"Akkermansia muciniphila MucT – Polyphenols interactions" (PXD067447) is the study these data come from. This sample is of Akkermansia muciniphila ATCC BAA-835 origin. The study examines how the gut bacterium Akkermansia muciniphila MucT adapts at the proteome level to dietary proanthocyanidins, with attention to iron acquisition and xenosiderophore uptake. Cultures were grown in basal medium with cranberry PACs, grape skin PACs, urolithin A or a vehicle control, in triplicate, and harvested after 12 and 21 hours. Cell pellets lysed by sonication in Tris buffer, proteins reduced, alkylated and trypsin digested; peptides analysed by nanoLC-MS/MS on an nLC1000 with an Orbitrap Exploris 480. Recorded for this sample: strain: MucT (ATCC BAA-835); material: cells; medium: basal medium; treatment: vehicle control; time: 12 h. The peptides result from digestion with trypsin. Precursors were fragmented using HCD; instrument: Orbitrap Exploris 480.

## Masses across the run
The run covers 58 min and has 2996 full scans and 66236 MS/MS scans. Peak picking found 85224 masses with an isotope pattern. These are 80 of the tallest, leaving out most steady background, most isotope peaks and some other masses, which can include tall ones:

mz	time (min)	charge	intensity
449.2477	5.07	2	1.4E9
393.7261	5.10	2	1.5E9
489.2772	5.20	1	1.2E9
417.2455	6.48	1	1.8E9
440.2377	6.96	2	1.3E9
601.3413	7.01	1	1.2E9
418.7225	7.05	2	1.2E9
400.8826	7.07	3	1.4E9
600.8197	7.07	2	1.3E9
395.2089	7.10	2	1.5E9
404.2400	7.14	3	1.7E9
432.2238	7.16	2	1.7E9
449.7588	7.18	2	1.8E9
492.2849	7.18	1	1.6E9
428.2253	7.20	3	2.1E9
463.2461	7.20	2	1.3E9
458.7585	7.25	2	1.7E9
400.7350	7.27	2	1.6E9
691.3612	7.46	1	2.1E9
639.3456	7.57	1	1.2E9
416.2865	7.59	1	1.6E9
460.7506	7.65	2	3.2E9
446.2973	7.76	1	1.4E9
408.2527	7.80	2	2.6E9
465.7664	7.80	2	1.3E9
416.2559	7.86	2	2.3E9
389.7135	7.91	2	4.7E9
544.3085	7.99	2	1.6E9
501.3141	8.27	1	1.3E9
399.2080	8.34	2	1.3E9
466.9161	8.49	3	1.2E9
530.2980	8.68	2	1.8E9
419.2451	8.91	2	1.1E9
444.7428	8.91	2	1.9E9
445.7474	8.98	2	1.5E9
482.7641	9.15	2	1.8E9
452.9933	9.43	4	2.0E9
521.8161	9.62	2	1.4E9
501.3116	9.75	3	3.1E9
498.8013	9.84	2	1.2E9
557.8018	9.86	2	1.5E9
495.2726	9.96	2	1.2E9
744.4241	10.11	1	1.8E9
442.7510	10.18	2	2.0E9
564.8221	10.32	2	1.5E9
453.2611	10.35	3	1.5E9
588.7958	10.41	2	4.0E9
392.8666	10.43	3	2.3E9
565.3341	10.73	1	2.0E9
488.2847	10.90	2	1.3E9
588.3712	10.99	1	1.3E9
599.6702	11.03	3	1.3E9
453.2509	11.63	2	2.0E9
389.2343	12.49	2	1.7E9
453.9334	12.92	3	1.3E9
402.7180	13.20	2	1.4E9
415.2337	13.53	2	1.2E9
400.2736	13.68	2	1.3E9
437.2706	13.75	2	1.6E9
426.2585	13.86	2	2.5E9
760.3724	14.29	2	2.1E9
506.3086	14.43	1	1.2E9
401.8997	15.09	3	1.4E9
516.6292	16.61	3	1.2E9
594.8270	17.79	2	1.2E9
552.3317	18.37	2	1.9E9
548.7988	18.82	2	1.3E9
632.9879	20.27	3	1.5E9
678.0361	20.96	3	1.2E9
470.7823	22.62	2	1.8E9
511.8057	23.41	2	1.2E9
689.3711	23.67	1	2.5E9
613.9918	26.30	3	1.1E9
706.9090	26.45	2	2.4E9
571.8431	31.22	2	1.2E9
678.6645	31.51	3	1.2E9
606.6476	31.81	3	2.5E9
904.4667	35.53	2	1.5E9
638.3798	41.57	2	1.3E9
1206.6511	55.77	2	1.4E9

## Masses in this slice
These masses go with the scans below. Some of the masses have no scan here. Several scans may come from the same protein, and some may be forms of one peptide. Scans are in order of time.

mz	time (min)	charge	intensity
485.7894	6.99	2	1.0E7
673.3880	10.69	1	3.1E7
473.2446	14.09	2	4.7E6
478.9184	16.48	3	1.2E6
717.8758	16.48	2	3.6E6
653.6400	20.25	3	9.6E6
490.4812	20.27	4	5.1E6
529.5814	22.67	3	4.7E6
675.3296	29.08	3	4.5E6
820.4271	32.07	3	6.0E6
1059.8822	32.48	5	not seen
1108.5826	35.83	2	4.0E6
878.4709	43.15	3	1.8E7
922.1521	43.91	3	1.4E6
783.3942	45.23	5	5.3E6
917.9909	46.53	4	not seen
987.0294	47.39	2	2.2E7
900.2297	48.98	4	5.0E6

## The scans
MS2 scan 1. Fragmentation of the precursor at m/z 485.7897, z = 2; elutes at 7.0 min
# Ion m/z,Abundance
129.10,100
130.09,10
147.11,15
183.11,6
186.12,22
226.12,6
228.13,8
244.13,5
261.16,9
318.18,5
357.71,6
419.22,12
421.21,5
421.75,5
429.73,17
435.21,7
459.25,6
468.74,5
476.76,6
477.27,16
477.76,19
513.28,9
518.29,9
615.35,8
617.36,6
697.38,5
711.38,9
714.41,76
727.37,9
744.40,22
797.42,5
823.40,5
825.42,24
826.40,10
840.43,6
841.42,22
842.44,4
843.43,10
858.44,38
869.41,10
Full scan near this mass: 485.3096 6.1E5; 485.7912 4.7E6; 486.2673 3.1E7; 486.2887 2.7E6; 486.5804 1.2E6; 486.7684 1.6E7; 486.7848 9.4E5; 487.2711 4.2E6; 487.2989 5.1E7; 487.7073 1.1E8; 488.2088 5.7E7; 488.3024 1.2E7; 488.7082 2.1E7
Top hit: AGKPVVTGNK (prob. 0.99)
Fragment matches: 147.11 = y1 | 261.16 = y2 | 318.18 = y3 | 419.22 = y4 | 518.29 = y5 | 617.36 = y6 | 714.41 = y7 | 357.71 = y7(2+) | 421.75 = y8(2+) | 129.10 = y1-18 | 130.09 = y1-17 | 244.13 = y2-17 | 697.38 = y7-17
Looks chimeric with: LNERPTNK [z=2] - 228.13 = b2 | 513.28 = b4 | 615.35 = y5 | 711.38 = b6 | 744.40 = y6 | 825.42 = b7 | 858.44 = y7

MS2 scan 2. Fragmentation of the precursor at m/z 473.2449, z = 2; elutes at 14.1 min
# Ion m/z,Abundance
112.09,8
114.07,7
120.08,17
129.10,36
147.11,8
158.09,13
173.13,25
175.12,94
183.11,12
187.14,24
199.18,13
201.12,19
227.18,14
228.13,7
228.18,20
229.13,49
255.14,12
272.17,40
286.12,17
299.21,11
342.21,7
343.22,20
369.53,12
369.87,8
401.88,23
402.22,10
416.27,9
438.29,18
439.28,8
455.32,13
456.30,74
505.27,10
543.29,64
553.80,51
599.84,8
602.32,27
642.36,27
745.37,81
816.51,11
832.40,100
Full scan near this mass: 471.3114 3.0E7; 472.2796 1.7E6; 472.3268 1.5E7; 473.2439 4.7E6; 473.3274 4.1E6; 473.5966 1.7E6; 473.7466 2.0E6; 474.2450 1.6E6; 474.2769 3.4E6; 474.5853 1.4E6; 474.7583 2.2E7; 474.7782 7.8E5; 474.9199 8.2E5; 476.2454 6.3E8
Top hit: ISCVAAEPR (prob. 0.99)
Fragment matches: 175.12 = y1 | 272.17 = y2 | 543.29 = y5 | 642.36 = y6 | 745.37 = y7 | 832.40 = y8 | 201.12 = b2 | 158.09 = y1-17 | 255.14 = y2-17 | 183.11 = b2-18 | 286.12 = b3-18 | 173.13 = a2 | 112.09 = immonium R-17

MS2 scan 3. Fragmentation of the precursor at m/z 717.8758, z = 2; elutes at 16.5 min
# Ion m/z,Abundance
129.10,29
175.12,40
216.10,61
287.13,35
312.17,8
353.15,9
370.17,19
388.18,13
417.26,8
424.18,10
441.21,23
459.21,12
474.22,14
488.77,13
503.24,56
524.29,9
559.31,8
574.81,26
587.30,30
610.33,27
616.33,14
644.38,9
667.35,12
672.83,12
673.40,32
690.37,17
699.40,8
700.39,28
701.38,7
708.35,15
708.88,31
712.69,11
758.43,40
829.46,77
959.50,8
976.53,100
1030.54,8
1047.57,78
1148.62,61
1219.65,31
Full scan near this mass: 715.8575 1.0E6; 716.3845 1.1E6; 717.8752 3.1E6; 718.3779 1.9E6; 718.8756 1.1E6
Top hit: TNATAFANNLNKR (prob. 0.99)
Fragment matches: 175.12 = y1 | 417.26 = y3 | 644.38 = y5 | 758.43 = y6 | 829.46 = y7 | 976.53 = y8 | 488.77 = y8(2+) | 1047.57 = y9 | 524.29 = y9(2+) | 1148.62 = y10 | 574.81 = y10(2+) | 1219.65 = y11 | 610.33 = y11(2+) | 667.35 = y12(2+) | 216.10 = b2 | 287.13 = b3 | 388.18 = b4 | 959.50 = y8-17 | 1030.54 = y9-17 | 370.17 = b4-18 | 441.21 = b5-18

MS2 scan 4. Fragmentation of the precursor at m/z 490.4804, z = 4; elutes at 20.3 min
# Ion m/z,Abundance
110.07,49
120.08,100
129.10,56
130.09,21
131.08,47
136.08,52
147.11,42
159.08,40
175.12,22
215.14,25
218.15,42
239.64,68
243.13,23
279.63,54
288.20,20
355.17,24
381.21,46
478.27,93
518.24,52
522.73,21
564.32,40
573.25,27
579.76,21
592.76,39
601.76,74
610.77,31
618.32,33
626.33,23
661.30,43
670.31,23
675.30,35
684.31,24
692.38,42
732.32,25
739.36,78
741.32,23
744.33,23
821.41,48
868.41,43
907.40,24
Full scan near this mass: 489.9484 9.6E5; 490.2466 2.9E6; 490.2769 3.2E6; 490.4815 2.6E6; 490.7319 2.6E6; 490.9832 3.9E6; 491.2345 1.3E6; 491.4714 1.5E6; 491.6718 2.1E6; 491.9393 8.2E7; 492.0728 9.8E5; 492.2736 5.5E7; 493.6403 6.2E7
Top hit: ESRYPEYHTGFNPYAK (prob. 0.90)
Fragment matches: 147.11 = y1 | 218.15 = y2 | 381.21 = y3 | 478.27 = y4 | 239.64 = y4(2+) | 610.77 = b10(2+) | 684.31 = b11(2+) | 741.32 = b12(2+) | 129.10 = y1-18 | 130.09 = y1-17 | 355.17 = b3-18 | 518.24 = b4-18 | 744.33 = b6-18 | 907.40 = b7-18 | 522.73 = b8-18(2+) | 573.25 = b9-18(2+) | 601.76 = b10-18(2+) | 675.30 = b11-18(2+) | 732.32 = b12-18(2+) | 131.08 = TG-28 internal | 159.08 = TG internal | 110.07 = immonium H | 120.08 = immonium F | 136.08 = immonium Y

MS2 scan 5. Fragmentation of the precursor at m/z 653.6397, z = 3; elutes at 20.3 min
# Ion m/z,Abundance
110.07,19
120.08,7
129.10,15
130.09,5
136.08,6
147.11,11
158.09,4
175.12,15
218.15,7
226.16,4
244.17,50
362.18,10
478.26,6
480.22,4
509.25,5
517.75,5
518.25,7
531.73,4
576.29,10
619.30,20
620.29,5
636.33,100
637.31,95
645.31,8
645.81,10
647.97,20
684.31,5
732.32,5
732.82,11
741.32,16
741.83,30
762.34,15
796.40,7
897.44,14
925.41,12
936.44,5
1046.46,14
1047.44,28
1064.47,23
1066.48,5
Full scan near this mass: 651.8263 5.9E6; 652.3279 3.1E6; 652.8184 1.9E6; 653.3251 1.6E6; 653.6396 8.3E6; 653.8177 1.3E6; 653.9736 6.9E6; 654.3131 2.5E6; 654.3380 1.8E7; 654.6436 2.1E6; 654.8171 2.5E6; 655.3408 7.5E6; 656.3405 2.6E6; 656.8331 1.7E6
Same neutral mass as scan 4, at another charge and at about the same time. Recurring here: that scan's b11(2+), b12(2+), y1, y2 and y4.
Top hit: ESRYPEYHTGFNPYAK (prob. 0.99)
Fragment matches: 147.11 = y1 | 218.15 = y2 | 478.26 = y4 | 796.40 = y7 | 897.44 = y8 | 517.75 = y9(2+) | 762.34 = b6 | 925.41 = b7 | 531.73 = b8(2+) | 684.31 = b11(2+) | 741.32 = b12(2+) | 129.10 = y1-18 | 130.09 = y1-17 | 509.25 = y9-17(2+) | 518.25 = b4-18 | 732.32 = b12-18(2+) | 732.82 = b12-17(2+) | 647.97 = precursor-17(3+) | 110.07 = immonium H | 120.08 = immonium F | 136.08 = immonium Y

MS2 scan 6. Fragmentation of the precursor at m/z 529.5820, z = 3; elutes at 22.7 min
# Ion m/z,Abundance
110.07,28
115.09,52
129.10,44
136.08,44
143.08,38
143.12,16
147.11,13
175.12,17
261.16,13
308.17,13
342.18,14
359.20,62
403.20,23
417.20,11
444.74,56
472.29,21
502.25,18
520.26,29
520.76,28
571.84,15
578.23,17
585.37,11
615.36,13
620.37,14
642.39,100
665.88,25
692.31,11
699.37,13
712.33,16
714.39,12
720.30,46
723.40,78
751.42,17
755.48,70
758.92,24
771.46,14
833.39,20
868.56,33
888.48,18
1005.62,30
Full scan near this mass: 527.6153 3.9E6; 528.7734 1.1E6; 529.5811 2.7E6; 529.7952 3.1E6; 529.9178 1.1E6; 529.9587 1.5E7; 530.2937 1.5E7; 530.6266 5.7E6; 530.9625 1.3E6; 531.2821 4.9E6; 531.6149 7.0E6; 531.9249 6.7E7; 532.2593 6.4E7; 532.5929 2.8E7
Top hit: YPEYHTGFNPYAK (prob. 0.60) or another sequence or form (prob. 0.40)
Fragment matches: 147.11 = y1 | 712.33 = y12(2+) | 129.10 = y1-18 | 110.07 = immonium H | 136.08 = immonium Y
Looks chimeric with: AADTSHHIIGLIPSR [z=3] - 143.08 = b2 | 175.12 = y1 | 359.20 = y3 | 472.29 = y4 | 585.37 = y5 | 642.39 = y6 | 720.30 = b7 | 755.48 = y7 | 833.39 = b8 | 868.56 = y8 | 1005.62 = y9

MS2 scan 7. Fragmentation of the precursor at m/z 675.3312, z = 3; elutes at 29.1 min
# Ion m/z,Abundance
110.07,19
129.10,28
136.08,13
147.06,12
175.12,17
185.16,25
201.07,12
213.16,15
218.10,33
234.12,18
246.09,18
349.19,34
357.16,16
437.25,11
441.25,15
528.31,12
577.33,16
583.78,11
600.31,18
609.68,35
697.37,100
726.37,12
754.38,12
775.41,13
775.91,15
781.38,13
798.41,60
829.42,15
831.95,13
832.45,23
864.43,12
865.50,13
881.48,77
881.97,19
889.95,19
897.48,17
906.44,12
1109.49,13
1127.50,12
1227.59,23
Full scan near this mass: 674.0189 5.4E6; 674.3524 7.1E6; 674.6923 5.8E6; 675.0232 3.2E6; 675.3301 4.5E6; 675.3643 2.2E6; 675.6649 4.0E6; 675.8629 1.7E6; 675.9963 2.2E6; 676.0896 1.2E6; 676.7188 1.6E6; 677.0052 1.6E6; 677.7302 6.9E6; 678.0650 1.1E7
Top hit: AC(pam)GIMHINDTVTPYYVR (prob. 0.75) or another sequence or form (prob. 0.25)
Fragment matches: 175.12 = y1 | 437.25 = y3 | 600.31 = y4 | 697.37 = y5 | 349.19 = y5(2+) | 798.41 = y6 | 897.48 = y7 | 1227.59 = y10 | 889.95 = y15(2+) | 246.09 = b2 | 1127.50 = b10 | 1109.49 = b10-18 | 218.10 = a2 | 110.07 = immonium H | 136.08 = immonium Y

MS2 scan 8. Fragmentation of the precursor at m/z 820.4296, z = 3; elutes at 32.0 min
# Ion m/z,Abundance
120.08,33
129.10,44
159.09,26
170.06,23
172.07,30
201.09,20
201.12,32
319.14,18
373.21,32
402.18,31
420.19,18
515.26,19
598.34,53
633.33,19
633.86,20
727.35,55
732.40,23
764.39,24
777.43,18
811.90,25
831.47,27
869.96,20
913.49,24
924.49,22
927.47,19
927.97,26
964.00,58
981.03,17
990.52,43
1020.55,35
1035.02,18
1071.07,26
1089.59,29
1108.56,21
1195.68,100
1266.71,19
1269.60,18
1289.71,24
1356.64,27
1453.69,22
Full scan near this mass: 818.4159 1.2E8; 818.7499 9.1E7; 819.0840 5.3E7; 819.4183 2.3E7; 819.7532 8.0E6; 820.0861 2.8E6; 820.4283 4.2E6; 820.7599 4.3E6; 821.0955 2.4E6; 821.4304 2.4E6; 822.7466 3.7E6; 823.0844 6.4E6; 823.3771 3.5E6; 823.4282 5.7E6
Top hit: GNFTITSGQWTAPGPIVVTNRDK (prob. 0.99)
Fragment matches: 633.33 = y5 | 732.40 = y6 | 831.47 = y7 | 1195.68 = y11 | 598.34 = y11(2+) | 1266.71 = y12 | 633.86 = y12(2+) | 777.43 = y14(2+) | 869.96 = y16(2+) | 913.49 = y17(2+) | 964.00 = y18(2+) | 1020.55 = y19(2+) | 1071.07 = y20(2+) | 172.07 = b2 | 319.14 = b3 | 420.19 = b4 | 129.10 = y1-18 | 402.18 = b4-18 | 515.26 = b5-18 | 201.12 = VT internal | 120.08 = immonium F | 159.09 = immonium W

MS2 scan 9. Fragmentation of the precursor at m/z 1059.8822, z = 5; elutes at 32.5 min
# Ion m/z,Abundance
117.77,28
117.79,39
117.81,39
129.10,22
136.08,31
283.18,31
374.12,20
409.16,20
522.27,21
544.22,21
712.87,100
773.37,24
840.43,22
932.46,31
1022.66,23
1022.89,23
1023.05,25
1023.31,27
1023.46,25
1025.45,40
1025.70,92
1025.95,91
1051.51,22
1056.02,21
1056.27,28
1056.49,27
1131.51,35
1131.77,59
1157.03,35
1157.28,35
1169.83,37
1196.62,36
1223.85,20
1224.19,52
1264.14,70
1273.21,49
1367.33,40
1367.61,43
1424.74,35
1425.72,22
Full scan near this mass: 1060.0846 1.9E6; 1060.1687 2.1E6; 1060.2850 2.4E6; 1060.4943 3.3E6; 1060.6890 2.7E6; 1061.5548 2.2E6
Top hit: no confident match

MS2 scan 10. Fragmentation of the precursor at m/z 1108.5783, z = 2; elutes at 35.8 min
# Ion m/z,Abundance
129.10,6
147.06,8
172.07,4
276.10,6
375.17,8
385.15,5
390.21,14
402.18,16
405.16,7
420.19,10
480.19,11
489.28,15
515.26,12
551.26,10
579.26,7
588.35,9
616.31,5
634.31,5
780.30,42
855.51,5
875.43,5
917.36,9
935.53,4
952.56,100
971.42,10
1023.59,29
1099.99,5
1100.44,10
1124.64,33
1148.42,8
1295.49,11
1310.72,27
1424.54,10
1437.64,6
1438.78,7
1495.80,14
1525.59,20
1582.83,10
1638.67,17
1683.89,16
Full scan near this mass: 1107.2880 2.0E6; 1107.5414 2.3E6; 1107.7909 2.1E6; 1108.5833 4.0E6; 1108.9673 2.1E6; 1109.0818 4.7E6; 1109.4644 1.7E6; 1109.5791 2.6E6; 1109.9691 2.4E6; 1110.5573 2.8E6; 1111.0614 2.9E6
Against scan 8, this peptide measures about 243.12 Da lighter. The peaks in common include scan 8's b2 and b4. Moved by the same mass: that scan's y5 to 390.21 (y3 here), y6 to 489.28 (y4 here), y7 to 588.35 (y5 here), y11 to 952.56 (y9 here), y12 to 1023.59 (y10 here).
Top hit: GNFTITSGQWTAPGPIVVTNR (prob. 0.99)
Fragment matches: 390.21 = y3 | 489.28 = y4 | 588.35 = y5 | 855.51 = y8 | 952.56 = y9 | 1023.59 = y10 | 1124.64 = y11 | 1310.72 = y12 | 1438.78 = y13 | 1495.80 = y14 | 1582.83 = y15 | 1683.89 = y16 | 172.07 = b2 | 420.19 = b4 | 935.53 = y9-17 | 402.18 = b4-18 | 515.26 = b5-18 | 616.31 = b6-18

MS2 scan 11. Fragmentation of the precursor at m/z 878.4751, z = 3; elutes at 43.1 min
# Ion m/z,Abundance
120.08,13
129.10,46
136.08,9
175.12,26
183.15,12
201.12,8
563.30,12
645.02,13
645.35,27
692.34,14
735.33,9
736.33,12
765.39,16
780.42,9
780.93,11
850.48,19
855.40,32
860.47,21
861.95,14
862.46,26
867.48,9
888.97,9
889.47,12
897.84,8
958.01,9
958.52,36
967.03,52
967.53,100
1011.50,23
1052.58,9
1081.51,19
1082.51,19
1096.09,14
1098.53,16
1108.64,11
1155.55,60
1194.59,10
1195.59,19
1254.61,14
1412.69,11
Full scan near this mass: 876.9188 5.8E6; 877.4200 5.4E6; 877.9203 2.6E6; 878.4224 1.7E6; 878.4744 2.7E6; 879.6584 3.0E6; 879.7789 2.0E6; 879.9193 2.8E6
Top hit: TEKPIQLGLAGLGTVGSGVYETLC(pam)R (prob. 0.40) or another sequence or form (prob. 0.60)
Fragment matches: 175.12 = y1 | 563.30 = y4 | 692.34 = y5 | 855.40 = y6 | 1011.50 = y8 | 1098.53 = y9 | 1155.55 = y10 | 1254.61 = y11 | 1412.69 = y13 | 1108.64 = b11 | 1081.51 = y9-17 | 136.08 = immonium Y | 1082.51 = y9-17 M+1

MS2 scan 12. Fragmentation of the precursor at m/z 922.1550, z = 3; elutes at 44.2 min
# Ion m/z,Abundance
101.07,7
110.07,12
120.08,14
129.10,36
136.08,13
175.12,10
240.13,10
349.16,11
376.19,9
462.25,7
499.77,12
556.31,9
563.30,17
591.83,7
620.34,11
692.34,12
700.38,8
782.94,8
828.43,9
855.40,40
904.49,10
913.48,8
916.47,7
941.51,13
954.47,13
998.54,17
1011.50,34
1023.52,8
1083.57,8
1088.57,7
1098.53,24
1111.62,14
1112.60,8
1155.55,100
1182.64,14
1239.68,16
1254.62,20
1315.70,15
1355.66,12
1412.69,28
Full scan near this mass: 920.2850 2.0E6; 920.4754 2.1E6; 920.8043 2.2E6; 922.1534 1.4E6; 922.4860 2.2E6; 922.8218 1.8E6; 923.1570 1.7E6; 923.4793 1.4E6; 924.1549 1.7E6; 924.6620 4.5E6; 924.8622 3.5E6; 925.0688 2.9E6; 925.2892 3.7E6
Top hit: MTEKPIQLGLAGLGTVGSGVYETLC(pam)R (prob. 0.90)
Fragment matches: 175.12 = y1 | 349.16 = y2 | 462.25 = y3 | 563.30 = y4 | 692.34 = y5 | 855.40 = y6 | 954.47 = y7 | 1011.50 = y8 | 1098.53 = y9 | 1155.55 = y10 | 1254.62 = y11 | 1355.66 = y12 | 1412.69 = y13 | 700.38 = b6 | 828.43 = b7 | 941.51 = b8 | 998.54 = b9 | 499.77 = b9(2+) | 1111.62 = b10 | 556.31 = b10(2+) | 1182.64 = b11 | 591.83 = b11(2+) | 1239.68 = b12 | 620.34 = b12(2+) | 916.47 = precursor-17(3+) | 101.07 = immonium Q | 136.08 = immonium Y

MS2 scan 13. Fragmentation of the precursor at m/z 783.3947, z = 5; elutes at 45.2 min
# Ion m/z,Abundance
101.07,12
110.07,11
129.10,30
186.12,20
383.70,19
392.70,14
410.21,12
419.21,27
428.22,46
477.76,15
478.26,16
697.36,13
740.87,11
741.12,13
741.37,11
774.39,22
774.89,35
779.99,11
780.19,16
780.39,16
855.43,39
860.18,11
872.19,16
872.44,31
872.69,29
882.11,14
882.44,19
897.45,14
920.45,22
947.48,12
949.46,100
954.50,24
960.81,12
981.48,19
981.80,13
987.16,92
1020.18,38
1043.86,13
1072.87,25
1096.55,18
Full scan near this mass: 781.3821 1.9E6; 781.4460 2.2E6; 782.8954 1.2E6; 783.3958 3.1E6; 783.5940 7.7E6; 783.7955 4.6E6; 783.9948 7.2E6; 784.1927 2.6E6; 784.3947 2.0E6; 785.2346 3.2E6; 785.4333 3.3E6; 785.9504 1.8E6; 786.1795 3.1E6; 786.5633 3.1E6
Top hit: GAGKNPTASAVISDIITAMRESRYPEYHTGFNPYAK (prob. 0.90)
Fragment matches: 478.26 = y4 | 897.45 = y8 | 882.11 = y22(3+) | 920.45 = y23(3+) | 949.46 = y24(3+) | 987.16 = y25(3+) | 1020.18 = y26(3+) | 1043.86 = y27(3+) | 1072.87 = y28(3+) | 1096.55 = y29(3+) | 428.22 = b5 | 697.36 = b8 | 392.70 = b9(2+) | 855.43 = b10 | 954.50 = b11 | 477.76 = b11(2+) | 129.10 = y1-18 | 410.21 = b5-18 | 383.70 = b9-18(2+) | 419.21 = b10-18(2+) | 101.07 = a2 | 779.99 = precursor-17(5+) | 186.12 = GK internal | 110.07 = immonium H | 780.19 = precursor-17(5+) M+1 | 780.39 = precursor-17(5+) M+2

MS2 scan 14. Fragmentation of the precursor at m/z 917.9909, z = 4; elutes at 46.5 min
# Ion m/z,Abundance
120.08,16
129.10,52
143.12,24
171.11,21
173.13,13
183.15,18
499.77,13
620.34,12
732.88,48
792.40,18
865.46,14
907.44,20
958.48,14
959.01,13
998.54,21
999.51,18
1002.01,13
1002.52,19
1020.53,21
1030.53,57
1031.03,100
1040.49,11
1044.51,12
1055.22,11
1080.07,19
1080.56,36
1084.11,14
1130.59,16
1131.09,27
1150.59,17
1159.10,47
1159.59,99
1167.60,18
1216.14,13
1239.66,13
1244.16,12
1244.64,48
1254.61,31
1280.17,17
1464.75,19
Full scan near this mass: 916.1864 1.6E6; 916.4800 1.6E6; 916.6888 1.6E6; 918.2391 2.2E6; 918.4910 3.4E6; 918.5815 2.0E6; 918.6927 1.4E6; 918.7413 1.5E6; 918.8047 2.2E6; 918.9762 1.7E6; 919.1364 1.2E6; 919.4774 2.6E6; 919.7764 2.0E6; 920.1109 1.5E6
Top hit: MTEKPIQLGLAGLGTVGSGVYETLC(pam)RNHALLEAR (prob. 0.30) or another sequence or form (prob. 0.70)
Fragment matches: 958.48 = y16(2+) | 1002.01 = y17(2+) | 1030.53 = y18(2+) | 1080.07 = y19(2+) | 1130.59 = y20(2+) | 1159.10 = y21(2+) | 1244.16 = y23(2+) | 998.54 = b9 | 499.77 = b9(2+) | 1239.66 = b12 | 620.34 = b12(2+) | 1150.59 = y21-17(2+) | 1002.52 = y17(2+) M+1 | 1031.03 = y18(2+) M+1 | 1131.09 = y20(2+) M+1 | 1159.59 = y21(2+) M+1

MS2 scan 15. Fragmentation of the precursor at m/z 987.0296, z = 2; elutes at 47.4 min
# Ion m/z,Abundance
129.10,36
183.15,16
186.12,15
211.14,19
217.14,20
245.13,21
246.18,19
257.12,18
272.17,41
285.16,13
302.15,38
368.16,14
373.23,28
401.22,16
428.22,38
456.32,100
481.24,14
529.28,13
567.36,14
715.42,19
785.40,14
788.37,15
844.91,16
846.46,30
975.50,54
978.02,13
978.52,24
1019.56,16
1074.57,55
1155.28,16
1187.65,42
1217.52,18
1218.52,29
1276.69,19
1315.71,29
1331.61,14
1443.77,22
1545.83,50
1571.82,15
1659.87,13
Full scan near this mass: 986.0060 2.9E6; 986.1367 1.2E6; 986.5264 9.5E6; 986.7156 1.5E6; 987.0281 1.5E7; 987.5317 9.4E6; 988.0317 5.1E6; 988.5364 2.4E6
Top hit: LMGVQQQLVEMMQPIVK isolated at M+1 (prob. 0.90)
Fragment matches: 246.18 = y2 | 456.32 = y4 | 715.42 = y6 | 846.46 = y7 | 975.50 = y8 | 1074.57 = y9 | 1187.65 = y10 | 1315.71 = y11 | 1443.77 = y12 | 1571.82 = y13 | 245.13 = b2 | 302.15 = b3 | 401.22 = b4 | 529.28 = b5 | 785.40 = b7 | 129.10 = y1-18 | 567.36 = y5-17 | 217.14 = a2 | 373.23 = a4 | 978.02 = precursor-17(2+) | 183.15 = PI-28 internal | 211.14 = PI internal | 257.12 = QQ internal | 285.16 = GVQ internal | 978.52 = precursor-17(2+) M+1

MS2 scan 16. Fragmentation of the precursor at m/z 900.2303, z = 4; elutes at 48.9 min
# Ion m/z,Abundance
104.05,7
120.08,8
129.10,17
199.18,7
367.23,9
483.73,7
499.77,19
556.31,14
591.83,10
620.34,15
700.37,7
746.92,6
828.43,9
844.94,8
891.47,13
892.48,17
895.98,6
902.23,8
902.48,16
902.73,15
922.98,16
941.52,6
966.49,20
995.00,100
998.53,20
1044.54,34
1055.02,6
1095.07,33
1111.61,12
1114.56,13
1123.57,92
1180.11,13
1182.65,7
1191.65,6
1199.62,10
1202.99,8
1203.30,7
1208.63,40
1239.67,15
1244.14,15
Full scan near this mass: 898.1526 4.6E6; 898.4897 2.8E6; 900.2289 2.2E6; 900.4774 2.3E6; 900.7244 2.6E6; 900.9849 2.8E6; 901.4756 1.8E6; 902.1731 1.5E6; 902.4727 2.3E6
Relative to scan 12, the neutral mass is about 833.45 Da heavier. The peaks in common include scan 12's b9, b9(2+), b10, b10(2+), b11, b11(2+), b12 and b12(2+).
Top hit: MTEKPIQLGLAGLGTVGSGVYETLCRNHALLEAR (prob. 0.90)
Fragment matches: 844.94 = y14(2+) | 922.98 = y16(2+) | 966.49 = y17(2+) | 995.00 = y18(2+) | 1044.54 = y19(2+) | 1095.07 = y20(2+) | 1123.57 = y21(2+) | 1180.11 = y22(2+) | 1244.14 = y24(2+) | 700.37 = b6 | 828.43 = b7 | 941.52 = b8 | 998.53 = b9 | 499.77 = b9(2+) | 1111.61 = b10 | 556.31 = b10(2+) | 1182.65 = b11 | 591.83 = b11(2+) | 1239.67 = b12 | 620.34 = b12(2+) | 1208.63 = b24(2+) | 892.48 = b26(3+) | 1114.56 = y21-18(2+) | 746.92 = b15-18(2+) | 1199.62 = b24-18(2+) | 895.98 = precursor-17(4+) | 104.05 = immonium M

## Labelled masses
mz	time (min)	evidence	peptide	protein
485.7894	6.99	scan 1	AGKPVVTGNK	Homoserine dehydrogenase (B2UNR1)
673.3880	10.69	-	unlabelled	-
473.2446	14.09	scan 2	ISCVAAEPR	Homoserine dehydrogenase (B2UNR1)
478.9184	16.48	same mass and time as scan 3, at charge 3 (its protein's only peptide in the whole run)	TNATAFANNLNKR	Phage major capsid protein (B2UKN9) (rests on one peptide)
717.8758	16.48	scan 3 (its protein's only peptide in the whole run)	TNATAFANNLNKR	Phage major capsid protein (B2UKN9) (rests on one peptide)
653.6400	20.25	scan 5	ESRYPEYHTGFNPYAK	Homoserine dehydrogenase (B2UNR1)
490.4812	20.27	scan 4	ESRYPEYHTGFNPYAK	Homoserine dehydrogenase (B2UNR1)
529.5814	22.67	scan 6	YPEYHTGFNPYAK (uncertain)	Homoserine dehydrogenase (B2UNR1), if the peptide is right
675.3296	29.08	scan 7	AC(pam)GIMHINDTVTPYYVR (uncertain)	Homoserine dehydrogenase (B2UNR1), if the peptide is right
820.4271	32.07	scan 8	GNFTITSGQWTAPGPIVVTNRDK	Lipoprotein (B2UMZ3)
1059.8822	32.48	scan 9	unlabelled	-
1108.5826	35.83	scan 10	GNFTITSGQWTAPGPIVVTNR	Lipoprotein (B2UMZ3)
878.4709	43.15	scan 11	TEKPIQLGLAGLGTVGSGVYETLC(pam)R (only a guess)	Homoserine dehydrogenase (B2UNR1), if the peptide is right
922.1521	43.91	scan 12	MTEKPIQLGLAGLGTVGSGVYETLC(pam)R	Homoserine dehydrogenase (B2UNR1)
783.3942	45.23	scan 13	GAGKNPTASAVISDIITAMRESRYPEYHTGFNPYAK	Homoserine dehydrogenase (B2UNR1)
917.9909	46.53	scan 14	MTEKPIQLGLAGLGTVGSGVYETLC(pam)RNHALLEAR (only a guess)	Homoserine dehydrogenase (B2UNR1), if the peptide is right
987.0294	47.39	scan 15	LMGVQQQLVEMMQPIVK isolated at M+1	-
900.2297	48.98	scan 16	MTEKPIQLGLAGLGTVGSGVYETLCRNHALLEAR	Homoserine dehydrogenase (B2UNR1)

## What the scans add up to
- Scans 1, 2, 4, 5, 12, 13 and 16: 6 peptides of Homoserine dehydrogenase (Amuc_1964, B2UNR1). These scans cover residues 1-34, 98-107, 305-340 and 423-431 of its 442 residues. Scans 6, 7, 11 and 14 may belong here too.
- Scans 8 and 10: 2 peptides of Lipoprotein (Amuc_0360, B2UMZ3). These scans cover residues 106-128 of its 184 residues.